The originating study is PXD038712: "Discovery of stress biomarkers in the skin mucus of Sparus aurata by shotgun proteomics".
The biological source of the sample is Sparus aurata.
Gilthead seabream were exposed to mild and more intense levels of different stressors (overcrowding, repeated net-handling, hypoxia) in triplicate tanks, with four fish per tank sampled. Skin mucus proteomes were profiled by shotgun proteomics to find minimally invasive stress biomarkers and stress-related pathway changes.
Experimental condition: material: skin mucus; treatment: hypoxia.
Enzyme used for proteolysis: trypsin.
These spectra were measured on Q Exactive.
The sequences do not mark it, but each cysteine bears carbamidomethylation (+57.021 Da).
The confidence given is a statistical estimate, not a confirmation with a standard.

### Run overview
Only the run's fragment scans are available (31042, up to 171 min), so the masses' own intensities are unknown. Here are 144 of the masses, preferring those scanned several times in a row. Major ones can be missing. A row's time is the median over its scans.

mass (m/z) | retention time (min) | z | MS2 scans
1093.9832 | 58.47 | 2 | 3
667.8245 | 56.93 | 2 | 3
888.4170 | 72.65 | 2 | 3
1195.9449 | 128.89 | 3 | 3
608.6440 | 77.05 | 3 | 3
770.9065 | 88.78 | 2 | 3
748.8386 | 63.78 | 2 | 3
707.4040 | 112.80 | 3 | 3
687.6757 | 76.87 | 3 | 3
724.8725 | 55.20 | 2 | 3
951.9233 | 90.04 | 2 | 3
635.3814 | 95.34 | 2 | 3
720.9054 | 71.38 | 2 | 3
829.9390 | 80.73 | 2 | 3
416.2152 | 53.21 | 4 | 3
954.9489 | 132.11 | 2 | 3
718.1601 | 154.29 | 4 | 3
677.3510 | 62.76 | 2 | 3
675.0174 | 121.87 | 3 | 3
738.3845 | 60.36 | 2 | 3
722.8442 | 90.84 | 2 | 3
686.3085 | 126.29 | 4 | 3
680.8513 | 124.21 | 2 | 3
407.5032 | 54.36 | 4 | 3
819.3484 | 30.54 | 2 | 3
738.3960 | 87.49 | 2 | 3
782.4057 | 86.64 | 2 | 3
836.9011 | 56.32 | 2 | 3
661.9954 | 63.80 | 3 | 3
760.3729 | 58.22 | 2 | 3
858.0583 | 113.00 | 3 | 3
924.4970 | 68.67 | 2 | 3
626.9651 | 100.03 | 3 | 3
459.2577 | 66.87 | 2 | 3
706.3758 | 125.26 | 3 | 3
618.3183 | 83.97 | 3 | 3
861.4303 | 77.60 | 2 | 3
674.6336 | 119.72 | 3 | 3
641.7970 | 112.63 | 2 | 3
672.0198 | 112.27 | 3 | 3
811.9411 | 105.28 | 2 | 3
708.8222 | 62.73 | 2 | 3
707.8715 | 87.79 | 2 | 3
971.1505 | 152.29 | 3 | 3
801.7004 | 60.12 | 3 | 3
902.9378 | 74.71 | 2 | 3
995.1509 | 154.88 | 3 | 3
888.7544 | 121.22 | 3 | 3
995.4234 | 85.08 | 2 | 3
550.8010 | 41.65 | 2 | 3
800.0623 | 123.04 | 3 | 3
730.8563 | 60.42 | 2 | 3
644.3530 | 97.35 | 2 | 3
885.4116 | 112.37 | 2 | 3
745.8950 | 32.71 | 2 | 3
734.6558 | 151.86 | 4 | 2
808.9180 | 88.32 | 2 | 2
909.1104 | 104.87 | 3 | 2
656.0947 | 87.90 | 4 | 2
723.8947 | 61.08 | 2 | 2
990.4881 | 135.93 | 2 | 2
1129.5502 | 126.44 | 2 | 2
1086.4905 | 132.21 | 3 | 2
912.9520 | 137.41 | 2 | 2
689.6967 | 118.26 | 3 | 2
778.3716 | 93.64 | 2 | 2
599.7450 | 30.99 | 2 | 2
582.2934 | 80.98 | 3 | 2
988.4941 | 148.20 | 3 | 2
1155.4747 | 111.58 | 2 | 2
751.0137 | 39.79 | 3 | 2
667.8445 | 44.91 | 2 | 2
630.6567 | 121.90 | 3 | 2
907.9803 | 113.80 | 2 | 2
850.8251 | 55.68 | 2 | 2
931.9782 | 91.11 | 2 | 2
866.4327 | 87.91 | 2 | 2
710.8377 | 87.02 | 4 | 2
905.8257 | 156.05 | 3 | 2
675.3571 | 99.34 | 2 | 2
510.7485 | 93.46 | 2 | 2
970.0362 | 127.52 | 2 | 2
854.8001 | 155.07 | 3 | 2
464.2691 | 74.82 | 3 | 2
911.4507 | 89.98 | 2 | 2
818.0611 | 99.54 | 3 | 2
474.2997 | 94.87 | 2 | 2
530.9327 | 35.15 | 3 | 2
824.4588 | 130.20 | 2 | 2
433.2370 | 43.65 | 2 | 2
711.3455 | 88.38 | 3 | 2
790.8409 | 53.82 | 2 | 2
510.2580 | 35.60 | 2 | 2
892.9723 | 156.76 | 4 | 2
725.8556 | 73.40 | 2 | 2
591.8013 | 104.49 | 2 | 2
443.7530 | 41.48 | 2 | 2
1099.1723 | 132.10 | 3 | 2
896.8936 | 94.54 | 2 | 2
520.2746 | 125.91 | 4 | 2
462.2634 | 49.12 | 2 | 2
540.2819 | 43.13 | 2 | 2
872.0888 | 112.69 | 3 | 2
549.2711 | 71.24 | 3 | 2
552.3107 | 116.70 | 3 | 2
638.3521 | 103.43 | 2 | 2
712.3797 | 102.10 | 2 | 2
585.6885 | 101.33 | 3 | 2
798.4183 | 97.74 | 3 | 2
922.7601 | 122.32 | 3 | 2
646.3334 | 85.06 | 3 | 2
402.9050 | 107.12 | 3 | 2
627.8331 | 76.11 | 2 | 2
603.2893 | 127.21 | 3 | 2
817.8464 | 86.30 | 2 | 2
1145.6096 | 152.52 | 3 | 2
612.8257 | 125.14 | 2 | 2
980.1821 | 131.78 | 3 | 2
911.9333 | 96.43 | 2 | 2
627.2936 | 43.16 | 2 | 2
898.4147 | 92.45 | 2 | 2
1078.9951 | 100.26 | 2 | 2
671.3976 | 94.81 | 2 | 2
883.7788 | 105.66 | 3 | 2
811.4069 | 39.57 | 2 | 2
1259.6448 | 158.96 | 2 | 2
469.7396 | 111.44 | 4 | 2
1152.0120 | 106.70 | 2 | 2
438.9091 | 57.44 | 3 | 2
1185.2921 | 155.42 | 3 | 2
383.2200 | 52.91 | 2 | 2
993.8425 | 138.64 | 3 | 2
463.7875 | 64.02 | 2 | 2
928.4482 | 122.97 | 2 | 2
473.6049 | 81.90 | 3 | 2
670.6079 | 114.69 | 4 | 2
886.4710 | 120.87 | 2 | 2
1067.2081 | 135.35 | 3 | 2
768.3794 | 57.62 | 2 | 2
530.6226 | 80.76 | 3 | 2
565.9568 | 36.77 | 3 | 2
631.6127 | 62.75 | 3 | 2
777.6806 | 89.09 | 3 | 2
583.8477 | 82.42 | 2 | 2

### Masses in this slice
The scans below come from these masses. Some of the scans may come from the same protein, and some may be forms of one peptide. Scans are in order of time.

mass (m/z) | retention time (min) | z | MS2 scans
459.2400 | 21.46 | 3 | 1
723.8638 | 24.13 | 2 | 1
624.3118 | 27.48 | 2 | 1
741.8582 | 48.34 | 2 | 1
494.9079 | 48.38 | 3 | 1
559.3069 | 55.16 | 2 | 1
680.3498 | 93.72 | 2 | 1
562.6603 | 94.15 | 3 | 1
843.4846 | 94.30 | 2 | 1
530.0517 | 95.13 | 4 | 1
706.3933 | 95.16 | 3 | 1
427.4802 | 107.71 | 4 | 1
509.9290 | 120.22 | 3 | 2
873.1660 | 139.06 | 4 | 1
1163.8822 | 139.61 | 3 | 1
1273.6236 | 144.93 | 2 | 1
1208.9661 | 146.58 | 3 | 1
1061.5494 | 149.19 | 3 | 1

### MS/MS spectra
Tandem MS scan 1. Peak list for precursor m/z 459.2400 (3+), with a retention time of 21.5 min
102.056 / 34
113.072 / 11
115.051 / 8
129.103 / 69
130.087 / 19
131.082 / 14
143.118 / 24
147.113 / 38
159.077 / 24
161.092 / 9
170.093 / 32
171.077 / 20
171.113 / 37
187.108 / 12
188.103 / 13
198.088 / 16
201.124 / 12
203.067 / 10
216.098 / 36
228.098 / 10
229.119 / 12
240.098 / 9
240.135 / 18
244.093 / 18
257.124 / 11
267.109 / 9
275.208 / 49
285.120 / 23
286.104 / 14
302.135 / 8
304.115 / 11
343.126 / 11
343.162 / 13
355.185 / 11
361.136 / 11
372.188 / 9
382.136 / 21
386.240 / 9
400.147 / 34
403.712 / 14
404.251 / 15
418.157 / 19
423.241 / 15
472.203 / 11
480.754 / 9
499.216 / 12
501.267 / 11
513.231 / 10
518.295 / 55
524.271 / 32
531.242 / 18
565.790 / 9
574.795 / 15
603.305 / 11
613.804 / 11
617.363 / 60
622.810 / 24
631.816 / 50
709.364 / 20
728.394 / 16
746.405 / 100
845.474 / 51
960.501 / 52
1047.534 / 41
Potential peptides:
- IGGTSDVEVNEKK	very strong
Source protein: 60 kDa heat shock protein, mitochondrial (HSPD1, A0A671YK64)
Fragment annotation: 102.056 imm E, 115.051 int(GG), 129.103 y1-H2O+, 130.087 y1-NH3+, 131.082 int(GT-CO), 143.118 a2+, 147.113 y1+, 159.077 int(GT), 171.113 b2+, 198.088 int(GGT-H2O), 201.124 int(VE-CO), 203.067 int(SD), 216.098 int(GGT), 229.119 int(VE), 244.093 int(NE), 275.208 y2+, 286.104 int(TSD-H2O), 302.135 int(SDV), 304.115 int(TSD), 343.162 int(EVN), 361.136 int(GTSD), 372.188 int(NEK), 386.240 y3-H2O+, 404.251 y3+, 423.241 y7++, 472.203 int(EVNE), 480.754 y8++, 501.267 y4-NH3+, 513.231 b6-H2O+, 518.295 y4+, 524.271 y9++, 531.242 b6+, 565.790 y10-H2O++, 574.795 y10++, 603.305 y11++, 617.363 y5+, 622.810 y12-H2O++, 631.816 y12++, 728.394 y6-H2O+, 746.405 y6+, 845.474 y7+, 960.501 y8+, 1047.534 y9+

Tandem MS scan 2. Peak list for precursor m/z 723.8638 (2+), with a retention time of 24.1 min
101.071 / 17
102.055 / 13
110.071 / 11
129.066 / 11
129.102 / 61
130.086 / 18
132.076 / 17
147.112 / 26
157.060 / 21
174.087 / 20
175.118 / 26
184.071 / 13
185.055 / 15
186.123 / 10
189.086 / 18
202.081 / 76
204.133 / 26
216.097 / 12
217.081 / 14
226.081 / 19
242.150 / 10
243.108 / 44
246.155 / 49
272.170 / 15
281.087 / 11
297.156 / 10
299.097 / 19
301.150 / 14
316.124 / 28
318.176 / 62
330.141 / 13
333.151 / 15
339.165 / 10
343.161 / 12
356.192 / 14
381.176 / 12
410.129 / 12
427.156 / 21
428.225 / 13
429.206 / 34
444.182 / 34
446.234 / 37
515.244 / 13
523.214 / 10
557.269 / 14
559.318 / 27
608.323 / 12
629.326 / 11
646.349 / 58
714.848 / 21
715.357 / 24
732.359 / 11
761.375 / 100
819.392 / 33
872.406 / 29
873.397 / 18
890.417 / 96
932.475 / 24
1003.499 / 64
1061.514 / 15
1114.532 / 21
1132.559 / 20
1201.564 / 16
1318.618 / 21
Potential peptides:
- KGEAELSSGVQDAR	very strong
Source protein: ADP-ribosylation factor-like 9 (arl9, A0A671UW07)
Fragment annotation: 101.071 imm Q, 102.055 imm E, 175.118 y1+, 186.123 b2+, 246.155 y2+, 297.156 b3-H2O+, 515.244 b5+, 714.848 precursor-H2O++, 715.357 b7+, 732.359 y7+, 819.392 y8+, 932.475 y9+, 1061.514 y10+, 1132.559 y11+, 1201.564 b12+, 1318.618 y13+

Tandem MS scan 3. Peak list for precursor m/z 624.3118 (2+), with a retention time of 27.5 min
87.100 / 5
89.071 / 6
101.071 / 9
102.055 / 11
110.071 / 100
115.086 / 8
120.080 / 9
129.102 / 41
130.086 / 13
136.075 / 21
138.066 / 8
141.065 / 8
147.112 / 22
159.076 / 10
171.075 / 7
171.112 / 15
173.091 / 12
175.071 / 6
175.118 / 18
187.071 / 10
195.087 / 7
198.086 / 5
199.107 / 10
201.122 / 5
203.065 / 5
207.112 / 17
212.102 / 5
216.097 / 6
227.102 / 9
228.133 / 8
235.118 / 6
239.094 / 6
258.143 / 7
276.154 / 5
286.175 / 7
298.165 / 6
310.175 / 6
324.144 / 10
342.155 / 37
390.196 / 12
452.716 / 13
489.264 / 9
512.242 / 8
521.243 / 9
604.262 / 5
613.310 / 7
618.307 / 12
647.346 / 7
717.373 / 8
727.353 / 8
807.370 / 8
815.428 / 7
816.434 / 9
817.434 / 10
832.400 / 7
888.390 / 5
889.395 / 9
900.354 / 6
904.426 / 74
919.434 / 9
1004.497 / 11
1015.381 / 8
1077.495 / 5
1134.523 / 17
Relative to scan 1, the neutral mass is about 128.09 Da lighter. Shared peaks include that scan's b2+ and y1+. Moved by the same mass: scan 1's y3+ to 276.154 (y2+ here), y4+ to 390.196 (y3+ here), y5+ to 489.264 (y4+ here), y6+ to 618.307 (y5+ here), y7+ to 717.373 (y6+ here).
Potential peptides:
- IGGTSDVEVNEK	very strong
Source protein: 60 kDa heat shock protein, mitochondrial (HSPD1, A0A671YK64)
Fragment annotation: 102.055 imm E, 129.102 y1-H2O+, 130.086 y1-NH3+, 147.112 y1+, 171.112 b2+, 228.133 b3+, 258.143 y2-H2O+, 276.154 y2+, 390.196 y3+, 489.264 y4+, 618.307 y5+, 717.373 y6+, 832.400 y7+, 919.434 y8+, 1077.495 y10+, 1134.523 y11+

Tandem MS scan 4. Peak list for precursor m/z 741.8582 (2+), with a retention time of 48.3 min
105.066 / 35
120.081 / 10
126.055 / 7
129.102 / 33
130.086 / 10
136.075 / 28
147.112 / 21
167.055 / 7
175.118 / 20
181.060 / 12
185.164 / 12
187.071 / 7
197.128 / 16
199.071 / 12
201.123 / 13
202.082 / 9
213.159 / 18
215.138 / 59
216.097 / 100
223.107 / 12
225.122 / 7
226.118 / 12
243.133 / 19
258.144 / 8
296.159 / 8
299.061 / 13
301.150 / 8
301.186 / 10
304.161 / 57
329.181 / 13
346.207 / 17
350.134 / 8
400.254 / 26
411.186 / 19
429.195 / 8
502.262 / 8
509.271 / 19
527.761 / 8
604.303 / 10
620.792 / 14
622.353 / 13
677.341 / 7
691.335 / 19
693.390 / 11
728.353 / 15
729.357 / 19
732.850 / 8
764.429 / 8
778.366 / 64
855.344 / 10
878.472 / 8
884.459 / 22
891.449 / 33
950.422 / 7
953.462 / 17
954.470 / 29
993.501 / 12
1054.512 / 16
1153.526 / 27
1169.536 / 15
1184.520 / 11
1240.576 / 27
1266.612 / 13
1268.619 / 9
Potential peptides:
- EIADYLSSGKDER	very strong
Source protein: IST1 homolog (IST1, A0A671TQV3)
Fragment annotation: 136.075 imm Y, 175.118 y1+, 215.138 a2+, 225.122 b2-H2O+, 243.133 b2+, 296.159 b3-H2O+, 301.150 int(GKD), 304.161 y2+, 350.134 int(ADY), 411.186 b4-H2O+, 429.195 b4+, 527.761 y9++, 604.303 y5+, 620.792 y11++, 691.335 y6+, 732.850 precursor-H2O++, 778.366 y7+, 891.449 y8+, 1054.512 y9+, 1169.536 y10+, 1240.576 y11+

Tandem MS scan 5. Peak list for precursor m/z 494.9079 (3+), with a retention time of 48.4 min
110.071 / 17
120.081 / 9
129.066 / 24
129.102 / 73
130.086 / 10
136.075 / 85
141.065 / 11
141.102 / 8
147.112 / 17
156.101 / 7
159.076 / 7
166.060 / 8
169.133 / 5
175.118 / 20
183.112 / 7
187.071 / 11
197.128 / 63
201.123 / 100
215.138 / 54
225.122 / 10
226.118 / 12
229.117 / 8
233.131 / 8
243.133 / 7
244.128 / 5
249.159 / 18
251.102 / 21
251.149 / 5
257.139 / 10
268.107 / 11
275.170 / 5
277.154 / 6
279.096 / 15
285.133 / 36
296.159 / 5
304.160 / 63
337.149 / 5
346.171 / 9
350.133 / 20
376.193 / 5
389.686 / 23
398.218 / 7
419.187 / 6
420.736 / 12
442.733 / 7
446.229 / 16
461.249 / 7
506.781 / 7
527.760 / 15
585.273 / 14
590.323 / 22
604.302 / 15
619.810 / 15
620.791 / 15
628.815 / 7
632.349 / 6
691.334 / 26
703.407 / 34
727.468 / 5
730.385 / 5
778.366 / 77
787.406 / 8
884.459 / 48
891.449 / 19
Same neutral mass as scan 4, at another charge and at about the same time. Recurring here: that scan's y1+, y2+, y5+, y6+, y7+, y8+, y9++ and y11++.
Potential peptides:
- EIADYLSSGKDER	very strong
Source protein: IST1 homolog (IST1, A0A671TQV3)
Fragment annotation: 136.075 imm Y, 175.118 y1+, 215.138 a2+, 225.122 b2-H2O+, 243.133 b2+, 296.159 b3-H2O+, 304.160 y2+, 346.171 y6++, 350.133 int(ADY), 389.686 y7++, 419.187 y3+, 446.229 y8++, 527.760 y9++, 585.273 y10++, 604.302 y5+, 620.791 y11++, 691.334 y6+, 778.366 y7+, 891.449 y8+
Apparently also in the isolation window: FHLTIGGSR/2 at m/z 494.27, with 285.133 b2+, 376.193 y4+, 398.218 b3+, 590.323 y6+, 703.407 y7+

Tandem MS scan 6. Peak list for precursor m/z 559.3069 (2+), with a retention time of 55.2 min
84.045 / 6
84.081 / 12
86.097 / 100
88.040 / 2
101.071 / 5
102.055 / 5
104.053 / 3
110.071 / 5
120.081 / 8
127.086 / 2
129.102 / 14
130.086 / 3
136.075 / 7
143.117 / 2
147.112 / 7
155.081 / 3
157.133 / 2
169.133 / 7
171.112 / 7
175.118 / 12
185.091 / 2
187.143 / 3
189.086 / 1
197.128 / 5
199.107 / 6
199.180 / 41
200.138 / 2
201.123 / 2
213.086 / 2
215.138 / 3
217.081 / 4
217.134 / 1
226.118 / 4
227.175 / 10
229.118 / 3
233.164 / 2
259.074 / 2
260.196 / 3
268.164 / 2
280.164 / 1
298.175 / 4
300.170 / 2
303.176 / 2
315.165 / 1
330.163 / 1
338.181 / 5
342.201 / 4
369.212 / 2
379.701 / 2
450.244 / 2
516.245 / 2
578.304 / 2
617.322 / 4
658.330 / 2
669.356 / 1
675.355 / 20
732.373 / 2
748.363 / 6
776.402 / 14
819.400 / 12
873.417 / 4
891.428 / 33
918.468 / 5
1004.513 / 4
Potential peptides:
- IIDTPQFQR	strong
Source protein: HD domain-containing protein (LOC115585100, A0A671W541)
Fragment annotation: 84.045 imm Q-NH3, 86.097 imm L/I, 88.040 imm D, 101.071 imm Q, 120.081 imm F, 175.118 y1+, 189.086 int(DT-CO), 199.180 a2+, 201.123 int(ID-CO), 217.081 int(DT), 226.118 int(PQ), 227.175 b2+, 229.118 int(ID), 303.176 y2+, 330.163 int(IDT), 338.181 y5++, 342.201 b3+, 379.701 y6-H2O++, 450.244 y3+, 578.304 y4+, 658.330 y5-NH3+, 675.355 y5+, 776.402 y6+, 873.417 y7-H2O+, 891.428 y7+, 1004.513 y8+
Apparently also in the isolation window: TPVAMAEIER/2 at m/z 558.79, with 199.107 b2+, 298.175 b3+, 369.212 b4+, 617.322 y5+, 748.363 y6+, 819.400 y7+, 918.468 y8+

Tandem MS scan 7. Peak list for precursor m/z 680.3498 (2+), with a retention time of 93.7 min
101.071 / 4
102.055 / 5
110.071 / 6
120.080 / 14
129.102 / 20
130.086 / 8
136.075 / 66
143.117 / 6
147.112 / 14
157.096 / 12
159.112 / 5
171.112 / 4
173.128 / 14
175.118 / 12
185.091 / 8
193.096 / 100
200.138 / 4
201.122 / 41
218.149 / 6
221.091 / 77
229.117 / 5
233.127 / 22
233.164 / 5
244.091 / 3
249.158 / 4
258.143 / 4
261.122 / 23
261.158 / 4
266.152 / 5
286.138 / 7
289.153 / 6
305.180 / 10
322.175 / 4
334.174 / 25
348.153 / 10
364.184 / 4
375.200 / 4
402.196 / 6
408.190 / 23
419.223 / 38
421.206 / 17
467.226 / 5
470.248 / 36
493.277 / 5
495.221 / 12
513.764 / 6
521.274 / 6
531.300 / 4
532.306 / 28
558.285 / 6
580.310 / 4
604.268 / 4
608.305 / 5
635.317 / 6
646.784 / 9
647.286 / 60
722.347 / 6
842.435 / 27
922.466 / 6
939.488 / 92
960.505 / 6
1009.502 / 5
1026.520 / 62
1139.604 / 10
Potential peptides:
- GYISPYFINSAK	very strong
Source protein: 60 kDa heat shock protein, mitochondrial (HSPD1, A0A671YK64)
Fragment annotation: 120.080 imm F, 129.102 y1-H2O+, 130.086 y1-NH3+, 136.075 imm Y, 147.112 y1+, 157.096 int(SP-CO), 185.091 int(SP), 193.096 a2+, 200.138 y2-H2O+, 201.122 y2-NH3+, 218.149 y2+, 221.091 b2+, 233.127 int(PY-CO), 233.164 int(FI-CO), 261.122 int(PY), 261.158 int(FI), 305.180 y3+, 334.174 b3+, 348.153 int(SPY), 364.184 int(YIS), 375.200 int(FIN), 402.196 y4-NH3+, 408.190 int(PYF), 419.223 y4+, 421.206 b4+, 470.248 y8++, 495.221 int(SPYF), 513.764 y9++, 521.274 int(PYFI), 532.306 y5+, 635.317 int(PYFIN), 722.347 int(PYFINS), 842.435 y7+, 922.466 y8-NH3+, 939.488 y8+, 1009.502 y9-NH3+, 1026.520 y9+, 1139.604 y10+

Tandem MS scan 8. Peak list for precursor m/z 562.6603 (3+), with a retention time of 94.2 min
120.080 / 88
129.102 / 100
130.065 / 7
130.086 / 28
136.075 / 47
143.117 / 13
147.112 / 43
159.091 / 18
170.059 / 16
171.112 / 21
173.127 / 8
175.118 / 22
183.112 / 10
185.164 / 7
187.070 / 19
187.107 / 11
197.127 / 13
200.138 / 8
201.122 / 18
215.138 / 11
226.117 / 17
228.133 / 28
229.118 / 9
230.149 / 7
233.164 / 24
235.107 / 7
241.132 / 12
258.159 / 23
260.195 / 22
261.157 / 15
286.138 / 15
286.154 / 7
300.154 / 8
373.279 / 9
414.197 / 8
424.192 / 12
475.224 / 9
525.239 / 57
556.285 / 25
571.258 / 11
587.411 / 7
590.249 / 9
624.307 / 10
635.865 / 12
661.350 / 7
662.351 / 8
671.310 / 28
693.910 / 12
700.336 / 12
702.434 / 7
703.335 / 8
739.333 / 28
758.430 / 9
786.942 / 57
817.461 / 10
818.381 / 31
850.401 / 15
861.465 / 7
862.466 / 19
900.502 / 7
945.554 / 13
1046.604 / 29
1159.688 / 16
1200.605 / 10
Potential peptides:
- IGEVQITKDDTLLLK	very strong
Source protein: 60 kDa heat shock protein, mitochondrial (HSPD1, A0A671YK64)
Fragment annotation: 129.102 y1-H2O+, 130.086 y1-NH3+, 143.117 a2+, 147.112 y1+, 171.112 b2+, 260.195 y2+, 286.138 int(GEV), 300.154 b3+, 373.279 y3+, 414.197 int(GEVQ), 587.411 y5+, 635.865 y11-NH3++, 693.910 y12++, 702.434 y6+, 758.430 y13++, 786.942 y14++, 817.461 y7+, 945.554 y8+, 1046.604 y9+, 1159.688 y10+, 1200.605 b11+
Apparently also in the isolation window: WVLNAGGHFIDENGR/3 at m/z 562.28, with 175.118 y1+, 286.154 b2+, 475.224 y4+, 590.249 y5+, 703.335 y6+, 850.401 y7+

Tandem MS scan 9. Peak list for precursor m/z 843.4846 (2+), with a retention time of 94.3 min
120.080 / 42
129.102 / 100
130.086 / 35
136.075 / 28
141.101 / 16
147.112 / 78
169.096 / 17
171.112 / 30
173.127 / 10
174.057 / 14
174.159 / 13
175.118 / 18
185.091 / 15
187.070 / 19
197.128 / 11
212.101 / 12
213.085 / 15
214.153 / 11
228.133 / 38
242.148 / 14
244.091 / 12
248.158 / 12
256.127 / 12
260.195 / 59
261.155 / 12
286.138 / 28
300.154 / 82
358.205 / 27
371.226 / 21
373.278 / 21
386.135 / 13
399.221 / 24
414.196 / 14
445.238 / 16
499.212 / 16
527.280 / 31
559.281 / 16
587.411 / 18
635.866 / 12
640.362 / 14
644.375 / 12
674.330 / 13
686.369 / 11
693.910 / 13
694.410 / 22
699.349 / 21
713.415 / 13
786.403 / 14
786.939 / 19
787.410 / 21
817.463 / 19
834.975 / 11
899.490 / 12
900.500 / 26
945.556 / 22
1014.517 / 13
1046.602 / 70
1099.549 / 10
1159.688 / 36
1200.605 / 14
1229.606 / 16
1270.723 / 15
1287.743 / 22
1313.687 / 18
The same neutral mass as scan 8, at another charge and at about the same time. Recurring here: scan 8's y3+, y5+, y7+, y8+, y9+, y10+, y12++ and y14++.
Potential peptides:
- IGEVQITKDDTLLLK	very strong
Source protein: 60 kDa heat shock protein, mitochondrial (HSPD1, A0A671YK64)
Fragment annotation: 129.102 y1-H2O+, 130.086 y1-NH3+, 147.112 y1+, 171.112 b2+, 187.070 int(GE), 214.153 int(QI-CO), 228.133 int(VQ), 242.148 int(QI), 260.195 y2+, 286.138 int(GEV), 300.154 b3+, 371.226 a4+, 373.278 y3+, 399.221 b4+, 414.196 int(GEVQ), 527.280 b5+, 587.411 y5+, 635.866 y11-NH3++, 640.362 b6+, 644.375 y11++, 693.910 y12++, 694.410 y12++ iso1, 786.939 y14++, 817.463 y7+, 834.975 precursor-NH3++, 945.556 y8+, 1046.602 y9+, 1099.549 b10+, 1159.688 y10+, 1200.605 b11+, 1270.723 y11-NH3+, 1287.743 y11+, 1313.687 b12+

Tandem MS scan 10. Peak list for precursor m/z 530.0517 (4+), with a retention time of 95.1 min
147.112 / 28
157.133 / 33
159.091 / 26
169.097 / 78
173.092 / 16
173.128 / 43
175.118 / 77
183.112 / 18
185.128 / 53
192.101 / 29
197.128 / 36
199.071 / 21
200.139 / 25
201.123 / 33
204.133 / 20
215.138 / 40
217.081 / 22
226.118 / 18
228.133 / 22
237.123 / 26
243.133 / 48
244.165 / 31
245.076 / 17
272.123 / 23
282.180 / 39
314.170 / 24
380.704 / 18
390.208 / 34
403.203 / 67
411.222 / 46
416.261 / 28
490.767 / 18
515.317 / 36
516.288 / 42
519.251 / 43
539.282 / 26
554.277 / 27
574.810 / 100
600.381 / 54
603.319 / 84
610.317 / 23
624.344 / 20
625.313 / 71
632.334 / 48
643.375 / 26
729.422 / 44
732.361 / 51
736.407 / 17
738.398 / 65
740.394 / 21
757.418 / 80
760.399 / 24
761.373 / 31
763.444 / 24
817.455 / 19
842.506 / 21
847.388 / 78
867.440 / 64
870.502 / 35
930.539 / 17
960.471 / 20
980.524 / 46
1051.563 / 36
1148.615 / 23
Potential peptides:
- KISSVQNIVPALEIANQHR	very strong
Source protein: 60 kDa heat shock protein, mitochondrial (HSPD1, A0A671YK64)
Fragment annotation: 175.118 y1+, 282.180 int(PAL), 314.170 int(ALE), 411.222 int(PALE), 490.767 y8++, 515.317 b5+, 554.277 y4+, 574.810 y10++, 624.344 y11++, 625.313 y5+, 643.375 b6+, 729.422 a7+, 738.398 y6+, 740.394 b7-NH3+, 757.418 b7+, 842.506 a8+, 867.440 y7+, 870.502 b8+, 980.524 y8+, 1051.563 y9+, 1148.615 y10+
Apparently also in the isolation window: QIQTLEIELESQR/3 at m/z 529.62, with 390.208 y3+, 519.251 y4+, 632.334 y5+, 761.373 y6+

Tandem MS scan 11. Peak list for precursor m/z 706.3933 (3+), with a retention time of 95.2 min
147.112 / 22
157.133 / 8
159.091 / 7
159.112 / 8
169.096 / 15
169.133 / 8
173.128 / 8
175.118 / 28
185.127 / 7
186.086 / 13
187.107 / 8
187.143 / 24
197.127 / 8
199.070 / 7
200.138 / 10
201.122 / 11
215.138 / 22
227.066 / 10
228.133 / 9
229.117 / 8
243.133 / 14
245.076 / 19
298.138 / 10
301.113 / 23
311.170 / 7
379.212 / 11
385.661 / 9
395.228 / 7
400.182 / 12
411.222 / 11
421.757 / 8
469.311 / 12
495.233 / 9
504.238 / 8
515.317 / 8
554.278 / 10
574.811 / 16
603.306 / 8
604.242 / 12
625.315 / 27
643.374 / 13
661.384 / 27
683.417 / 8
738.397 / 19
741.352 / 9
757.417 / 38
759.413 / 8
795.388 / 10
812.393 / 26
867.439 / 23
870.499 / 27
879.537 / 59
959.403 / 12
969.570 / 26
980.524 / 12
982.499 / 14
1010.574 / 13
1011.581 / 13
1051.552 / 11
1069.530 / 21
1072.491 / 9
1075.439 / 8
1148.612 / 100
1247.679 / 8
Same neutral mass as scan 10, in a different charge state and at about the same time. Shared peaks include that scan's y4+, y5+, y6+, y7+, y8+, y9+, y10+ and y10++.
Potential peptides:
- KISSVQNIVPALEIANQHR	strong
Source protein: 60 kDa heat shock protein, mitochondrial (HSPD1, A0A671YK64)
Fragment annotation: 175.118 y1+, 379.212 b7++, 411.222 int(PALE), 515.317 b5+, 554.278 y4+, 574.811 y10++, 625.315 y5+, 643.374 b6+, 738.397 y6+, 757.417 b7+, 867.439 y7+, 870.499 b8+, 969.570 b9+, 980.524 y8+, 1051.552 y9+, 1148.612 y10+, 1247.679 y11+

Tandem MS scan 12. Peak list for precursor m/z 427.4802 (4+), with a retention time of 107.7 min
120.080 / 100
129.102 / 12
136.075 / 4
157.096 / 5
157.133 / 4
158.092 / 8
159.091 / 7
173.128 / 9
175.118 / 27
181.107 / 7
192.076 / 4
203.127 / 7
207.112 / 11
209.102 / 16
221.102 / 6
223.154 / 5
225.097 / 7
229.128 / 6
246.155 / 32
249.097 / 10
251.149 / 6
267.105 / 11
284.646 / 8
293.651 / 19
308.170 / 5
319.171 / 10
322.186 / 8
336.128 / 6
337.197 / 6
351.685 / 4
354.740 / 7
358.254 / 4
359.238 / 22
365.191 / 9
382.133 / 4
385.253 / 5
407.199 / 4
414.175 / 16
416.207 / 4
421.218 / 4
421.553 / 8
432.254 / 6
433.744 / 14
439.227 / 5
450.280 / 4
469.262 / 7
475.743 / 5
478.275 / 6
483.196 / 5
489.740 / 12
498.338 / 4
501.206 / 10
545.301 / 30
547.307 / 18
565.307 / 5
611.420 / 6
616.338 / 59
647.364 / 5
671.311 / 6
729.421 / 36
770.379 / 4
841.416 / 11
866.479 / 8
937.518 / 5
Potential peptides:
- FEHSIGVAHLAGELAR	very strong
Source protein: HD domain-containing protein (LOC115585100, A0A671W541)
Fragment annotation: 120.080 imm F, 129.102 int(GV-CO), 157.096 int(GV), 158.092 y1-NH3+, 175.118 y1+, 181.107 int(AH-CO), 209.102 int(AH), 223.154 int(HL-CO), 225.097 int(HS), 229.128 y2-NH3+, 246.155 y2+, 249.097 int(EH-H2O), 251.149 int(HL), 267.105 int(EH), 308.170 int(VAH), 322.186 int(AHL), 359.238 y3+, 365.191 int(GVAH), 414.175 b3+, 433.744 y8++, 469.262 y9++, 483.196 b4-H2O+, 489.740 b9++, 501.206 b4+, 545.301 y5+, 547.307 y11++, 616.338 y6+, 647.364 y13++, 671.311 b6+, 729.421 y7+, 770.379 b7+, 841.416 b8+, 866.479 y8+, 937.518 y9+

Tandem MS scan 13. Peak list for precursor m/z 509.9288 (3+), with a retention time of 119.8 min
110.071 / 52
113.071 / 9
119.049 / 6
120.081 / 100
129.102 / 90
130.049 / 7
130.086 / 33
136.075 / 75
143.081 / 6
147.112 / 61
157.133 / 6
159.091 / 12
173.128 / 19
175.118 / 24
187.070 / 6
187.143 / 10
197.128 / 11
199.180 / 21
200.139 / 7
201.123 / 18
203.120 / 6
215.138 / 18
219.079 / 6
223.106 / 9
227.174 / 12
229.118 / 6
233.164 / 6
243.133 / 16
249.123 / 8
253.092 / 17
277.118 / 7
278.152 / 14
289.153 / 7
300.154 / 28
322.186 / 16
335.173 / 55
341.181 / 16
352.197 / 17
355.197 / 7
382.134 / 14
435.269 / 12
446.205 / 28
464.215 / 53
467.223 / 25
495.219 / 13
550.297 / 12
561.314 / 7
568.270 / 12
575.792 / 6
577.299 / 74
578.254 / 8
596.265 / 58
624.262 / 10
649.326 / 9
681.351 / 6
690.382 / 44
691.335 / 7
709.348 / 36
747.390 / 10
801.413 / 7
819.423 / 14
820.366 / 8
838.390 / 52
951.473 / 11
Potential peptides:
- TLHDELEIIEGMK	very strong
Source protein: 60 kDa heat shock protein, mitochondrial (HSPD1, A0A671YK64)
Fragment annotation: 110.071 imm H, 129.102 y1-H2O+, 130.086 y1-NH3+, 147.112 y1+, 187.070 int(EG), 187.143 a2+, 197.128 b2-H2O+, 199.180 int(II-CO), 215.138 b2+, 227.174 int(II), 243.133 int(EL), 253.092 int(HD), 278.152 y2+, 289.153 y5++, 300.154 int(IEG), 335.173 y3+, 352.197 b3+, 382.134 int(HDE), 446.205 y4-H2O+, 464.215 y4+, 467.223 b4+, 495.219 int(LHDE), 568.270 a5+, 577.299 y5+, 578.254 b5-H2O+, 596.265 b5+, 681.351 a6+, 690.382 y6+, 691.335 b12++, 709.348 b6+, 801.413 y7-H2O+, 819.423 y7+, 838.390 b7+, 951.473 b8+

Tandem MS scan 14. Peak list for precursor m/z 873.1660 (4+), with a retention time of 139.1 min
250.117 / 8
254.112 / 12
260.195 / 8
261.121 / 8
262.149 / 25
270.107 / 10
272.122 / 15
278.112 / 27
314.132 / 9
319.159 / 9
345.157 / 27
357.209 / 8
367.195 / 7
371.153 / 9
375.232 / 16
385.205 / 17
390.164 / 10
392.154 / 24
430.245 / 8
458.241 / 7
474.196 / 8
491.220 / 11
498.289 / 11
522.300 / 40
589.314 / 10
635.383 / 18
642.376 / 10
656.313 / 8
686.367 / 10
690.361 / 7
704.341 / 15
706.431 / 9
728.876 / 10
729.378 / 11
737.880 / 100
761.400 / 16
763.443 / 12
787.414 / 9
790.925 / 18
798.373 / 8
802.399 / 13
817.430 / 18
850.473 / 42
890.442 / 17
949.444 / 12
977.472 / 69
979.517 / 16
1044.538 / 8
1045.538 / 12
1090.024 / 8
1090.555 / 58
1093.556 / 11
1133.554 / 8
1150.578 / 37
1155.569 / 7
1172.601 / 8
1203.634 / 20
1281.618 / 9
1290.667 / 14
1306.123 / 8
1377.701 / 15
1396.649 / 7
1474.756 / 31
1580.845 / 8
Potential peptides:
- NYNVPYEPDAMVRPEVSPGEEADLIDVDLDK	weak
Source protein: IST1 homolog (IST1, A0A671TQV3), if the peptide is right
Fragment annotation: 250.117 a2+, 278.112 b2+, 357.209 y3-H2O+, 392.154 b3+, 474.196 b4-NH3+, 491.220 b4+, 589.314 y5+, 704.341 y6+, 817.430 y7+, 1045.538 y9+

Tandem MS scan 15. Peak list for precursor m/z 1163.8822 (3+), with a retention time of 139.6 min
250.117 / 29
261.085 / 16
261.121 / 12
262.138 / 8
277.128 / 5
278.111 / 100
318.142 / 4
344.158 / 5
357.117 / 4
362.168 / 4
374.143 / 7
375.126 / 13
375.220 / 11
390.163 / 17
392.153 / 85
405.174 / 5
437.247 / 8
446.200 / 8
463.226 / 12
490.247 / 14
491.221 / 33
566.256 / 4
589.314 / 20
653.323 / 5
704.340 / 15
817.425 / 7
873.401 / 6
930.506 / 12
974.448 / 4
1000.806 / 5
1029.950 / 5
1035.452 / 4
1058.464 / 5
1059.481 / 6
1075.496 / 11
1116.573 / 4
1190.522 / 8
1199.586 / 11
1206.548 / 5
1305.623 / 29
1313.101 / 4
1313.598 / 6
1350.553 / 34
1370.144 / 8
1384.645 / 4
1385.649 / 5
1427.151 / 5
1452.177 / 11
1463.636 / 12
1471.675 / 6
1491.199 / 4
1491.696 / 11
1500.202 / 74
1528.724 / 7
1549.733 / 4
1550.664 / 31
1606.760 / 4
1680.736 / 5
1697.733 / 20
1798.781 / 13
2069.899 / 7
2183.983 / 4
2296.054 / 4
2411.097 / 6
Potential peptides:
- NYNVPYEPDAMVRPEVSPGEEADLIDVDLDK	very strong
Source protein: IST1 homolog (IST1, A0A671TQV3)
Fragment annotation: 250.117 a2+, 261.085 b2-NH3+, 261.121 int(PY), 262.138 y2+, 278.111 b2+, 344.158 y6-NH3++, 374.143 b3-H2O+, 375.126 b3-NH3+, 375.220 y3+, 390.163 int(PYE), 392.153 b3+, 463.226 a4+, 490.247 y4+, 491.221 b4+, 589.314 y5+, 704.340 y6+, 817.425 y7+, 930.506 y8+, 1116.573 y10+, 1199.586 y22++, 1305.623 y24++, 1370.144 y25++, 1384.645 b25-H2O++, 1491.199 y27-H2O++, 1491.696 b27-H2O++, 1500.202 y27++, 1528.724 y14+, 1549.733 y28++, 1606.760 y29++
Apparently also in the isolation window: VLGPYTFSICDTTGYTDYVR/2 at m/z 1164.54, with 437.247 y3+, 653.323 y5+, 873.401 y7+, 974.448 y8+, 1075.496 y9+, 1190.522 y10+, 1350.553 y11+, 1463.636 y12+, 1550.664 y13+, 1697.733 y14+, 1798.781 y15+

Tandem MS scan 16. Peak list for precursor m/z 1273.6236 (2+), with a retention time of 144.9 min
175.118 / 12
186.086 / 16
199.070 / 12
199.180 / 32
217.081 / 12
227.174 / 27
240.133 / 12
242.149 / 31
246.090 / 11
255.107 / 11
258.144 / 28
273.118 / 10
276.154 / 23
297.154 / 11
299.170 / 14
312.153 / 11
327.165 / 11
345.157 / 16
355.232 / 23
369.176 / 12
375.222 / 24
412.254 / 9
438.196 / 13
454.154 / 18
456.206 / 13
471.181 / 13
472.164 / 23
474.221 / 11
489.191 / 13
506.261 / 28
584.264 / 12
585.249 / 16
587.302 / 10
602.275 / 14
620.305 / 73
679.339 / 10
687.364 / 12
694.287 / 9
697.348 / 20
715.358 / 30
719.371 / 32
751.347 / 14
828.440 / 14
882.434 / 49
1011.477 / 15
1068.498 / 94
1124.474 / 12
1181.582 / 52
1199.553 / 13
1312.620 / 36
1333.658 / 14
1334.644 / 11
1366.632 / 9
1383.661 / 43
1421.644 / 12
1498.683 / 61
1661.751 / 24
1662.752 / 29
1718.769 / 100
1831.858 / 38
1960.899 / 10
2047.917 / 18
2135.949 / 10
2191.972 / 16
Potential peptides:
- ILQGSSELGYDAMLGEYVNMVEK	strong
Source protein: 60 kDa heat shock protein, mitochondrial (HSPD1, A0A671YK64)
Fragment annotation: 186.086 int(QG), 199.070 int(SE-H2O), 199.180 a2+, 217.081 int(SE), 227.174 b2+, 242.149 int(LQ), 246.090 int(NM), 255.107 int(QGS-H2O), 258.144 y2-H2O+, 273.118 int(QGS), 276.154 y2+, 299.170 int(LQG), 345.157 int(VNM), 355.232 b3+, 375.222 y3+, 412.254 b4+, 506.261 y4+, 620.305 y5+, 687.364 a7+, 697.348 b7-H2O+, 715.358 b7+, 719.371 y6+, 828.440 b8+, 882.434 y7+, 1011.477 y8+, 1068.498 y9+, 1181.582 y10+, 1312.620 y11+, 1366.632 y12-NH3+, 1383.661 y12+, 1498.683 y13+, 1661.751 y14+, 1662.752 y14+ iso1, 1718.769 y15+, 1831.858 y16+, 1960.899 y17+, 2047.917 y18+, 2191.972 y20+

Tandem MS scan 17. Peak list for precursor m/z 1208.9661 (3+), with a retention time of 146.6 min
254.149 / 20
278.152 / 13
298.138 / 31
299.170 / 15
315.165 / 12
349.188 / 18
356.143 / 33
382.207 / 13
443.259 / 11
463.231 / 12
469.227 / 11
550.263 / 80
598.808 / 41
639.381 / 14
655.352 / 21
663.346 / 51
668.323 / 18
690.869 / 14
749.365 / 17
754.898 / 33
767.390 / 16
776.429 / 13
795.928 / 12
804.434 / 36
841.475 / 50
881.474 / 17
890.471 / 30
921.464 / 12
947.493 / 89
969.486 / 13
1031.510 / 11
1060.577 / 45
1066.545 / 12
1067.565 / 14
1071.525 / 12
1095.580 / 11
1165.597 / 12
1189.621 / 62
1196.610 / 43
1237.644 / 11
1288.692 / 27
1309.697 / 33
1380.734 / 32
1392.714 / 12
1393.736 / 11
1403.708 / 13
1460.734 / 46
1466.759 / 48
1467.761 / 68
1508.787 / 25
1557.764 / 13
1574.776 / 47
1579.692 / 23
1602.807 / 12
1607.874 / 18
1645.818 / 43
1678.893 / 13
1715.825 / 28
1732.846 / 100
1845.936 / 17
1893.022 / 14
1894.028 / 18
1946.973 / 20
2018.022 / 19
Potential peptides:
- NLSKPVTTPEEIAQVATISANGDVEIGNIISNAMK	very strong
Source protein: 60 kDa heat shock protein, mitochondrial (HSPD1, A0A671YK64)
Fragment annotation: 278.152 y2+, 298.138 b3-NH3+, 299.170 int(AQV), 315.165 b3+, 349.188 y3+, 356.143 int(PEE), 443.259 b4+, 463.231 y4+, 469.227 int(PEEI), 550.263 y5+, 598.808 b11++, 639.381 b6+, 655.352 b12++, 663.346 y6+, 668.323 int(PEEIAQ), 690.869 b13++, 754.898 b14++, 776.429 y7+, 804.434 b15++, 841.475 b8+, 881.474 b17-H2O++, 890.471 y8+, 947.493 y9+, 1060.577 y10+, 1067.565 b10+, 1189.621 y11+, 1196.610 b11+, 1288.692 y12+, 1309.697 b12+, 1380.734 b13+, 1392.714 y27++, 1403.708 y13+, 1460.734 y14+, 1508.787 b14+, 1557.764 y15-NH3+, 1574.776 y15+, 1645.818 y16+, 1678.893 b16+, 1715.825 y17-NH3+, 1732.846 y17+, 1845.936 y18+, 1893.022 b18+, 1894.028 b18+ iso1, 1946.973 y19+, 2018.022 y20+

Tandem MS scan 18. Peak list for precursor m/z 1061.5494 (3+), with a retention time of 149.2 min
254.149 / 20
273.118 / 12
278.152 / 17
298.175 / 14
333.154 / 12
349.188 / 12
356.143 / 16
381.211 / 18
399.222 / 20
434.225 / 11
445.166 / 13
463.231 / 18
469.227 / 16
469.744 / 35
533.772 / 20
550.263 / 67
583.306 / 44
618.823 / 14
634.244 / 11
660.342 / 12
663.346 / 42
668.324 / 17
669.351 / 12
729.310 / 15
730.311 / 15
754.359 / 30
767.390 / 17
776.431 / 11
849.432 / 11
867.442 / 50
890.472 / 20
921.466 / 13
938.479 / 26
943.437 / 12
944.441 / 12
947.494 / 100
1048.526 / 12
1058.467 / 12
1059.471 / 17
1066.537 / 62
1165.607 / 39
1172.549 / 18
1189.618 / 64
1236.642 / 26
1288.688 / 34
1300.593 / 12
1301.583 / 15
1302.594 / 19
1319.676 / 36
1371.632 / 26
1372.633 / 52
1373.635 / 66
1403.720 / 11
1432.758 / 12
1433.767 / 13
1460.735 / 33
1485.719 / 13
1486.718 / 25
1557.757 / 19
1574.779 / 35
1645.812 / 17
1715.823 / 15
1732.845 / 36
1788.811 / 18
Against scan 17, this peptide measures about 442.25 Da lighter. Shared peaks include scan 17's y9+, y11+, y12+, y13+, y14+, y15+, y16+ and y17+. Shifted by that mass: that scan's b8+ to 399.222 (b4+ here), b11+ to 754.359 (b7+ here), b12+ to 867.442 (b8+ here), b13+ to 938.479 (b9+ here), b14+ to 1066.537 (b10+ here).
Potential peptides:
- PVTTPEEIAQVATISANGDVEIGNIISNAMK	very strong
Source protein: 60 kDa heat shock protein, mitochondrial (HSPD1, A0A671YK64)
Fragment annotation: 273.118 int(SAN), 278.152 y2+, 298.175 b3+, 349.188 y3+, 356.143 int(PEE), 381.211 b4-H2O+, 399.222 b4+, 463.231 y4+, 469.227 int(PEEI), 550.263 y5+, 663.346 y6+, 668.324 int(PEEIAQ), 754.359 b7+, 776.431 y7+, 849.432 b8-H2O+, 867.442 b8+, 890.472 y8+, 938.479 b9+, 947.494 y9+, 1048.526 b10-H2O+, 1066.537 b10+, 1165.607 b11+, 1189.618 y11+, 1236.642 b12+, 1288.688 y12+, 1319.676 b13-H2O+, 1403.720 y13+, 1432.758 b14-H2O+, 1433.767 b14-H2O+ iso1, 1460.735 y14+, 1557.757 y15-NH3+, 1574.779 y15+, 1645.812 y16+, 1715.823 y17-NH3+, 1732.845 y17+

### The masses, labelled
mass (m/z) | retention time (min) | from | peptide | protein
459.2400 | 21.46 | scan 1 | IGGTSDVEVNEKK | HSPD1
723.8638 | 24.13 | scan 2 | KGEAELSSGVQDAR | arl9
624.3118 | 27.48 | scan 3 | IGGTSDVEVNEK | HSPD1
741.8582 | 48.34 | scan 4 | EIADYLSSGKDER | IST1
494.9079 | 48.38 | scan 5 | EIADYLSSGKDER | IST1
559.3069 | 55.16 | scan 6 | IIDTPQFQR | HD domain-containing protein (A0A671W541)
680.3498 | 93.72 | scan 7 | GYISPYFINSAK | HSPD1
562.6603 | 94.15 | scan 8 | IGEVQITKDDTLLLK | HSPD1
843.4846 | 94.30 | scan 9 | IGEVQITKDDTLLLK | HSPD1
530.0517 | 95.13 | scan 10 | KISSVQNIVPALEIANQHR | HSPD1
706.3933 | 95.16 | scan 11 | KISSVQNIVPALEIANQHR | HSPD1
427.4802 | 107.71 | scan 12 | FEHSIGVAHLAGELAR | HD domain-containing protein (A0A671W541)
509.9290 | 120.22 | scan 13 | TLHDELEIIEGMK | HSPD1
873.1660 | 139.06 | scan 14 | NYNVPYEPDAMVRPEVSPGEEADLIDVDLDK (uncertain) | IST1, if the peptide is right
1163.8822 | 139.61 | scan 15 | NYNVPYEPDAMVRPEVSPGEEADLIDVDLDK | IST1
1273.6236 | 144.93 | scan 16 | ILQGSSELGYDAMLGEYVNMVEK | HSPD1
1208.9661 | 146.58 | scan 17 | NLSKPVTTPEEIAQVATISANGDVEIGNIISNAMK | HSPD1
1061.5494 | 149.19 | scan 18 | PVTTPEEIAQVATISANGDVEIGNIISNAMK | HSPD1

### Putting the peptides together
- Scans 1, 3, 7, 8, 9, 10, 11, 13, 16, 17 and 18: 9 peptides of 60 kDa heat shock protein, mitochondrial (HSPD1, A0A671YK64). These scans cover residues 157-191, 206-218, 222-233, 250-268, 345-359, 406-418 and 494-516 of its 579 residues.
- Scans 4, 5 and 15: 2 peptides of IST1 homolog (IST1, A0A671TQV3). These scans cover residues 39-51 and 172-202 of its 347 residues. Scan 14 may belong here too.
- Scans 6 and 12: 2 peptides of HD domain-containing protein (LOC115585100, A0A671W541). These scans cover residues 46-54 and 76-91 of its 473 residues.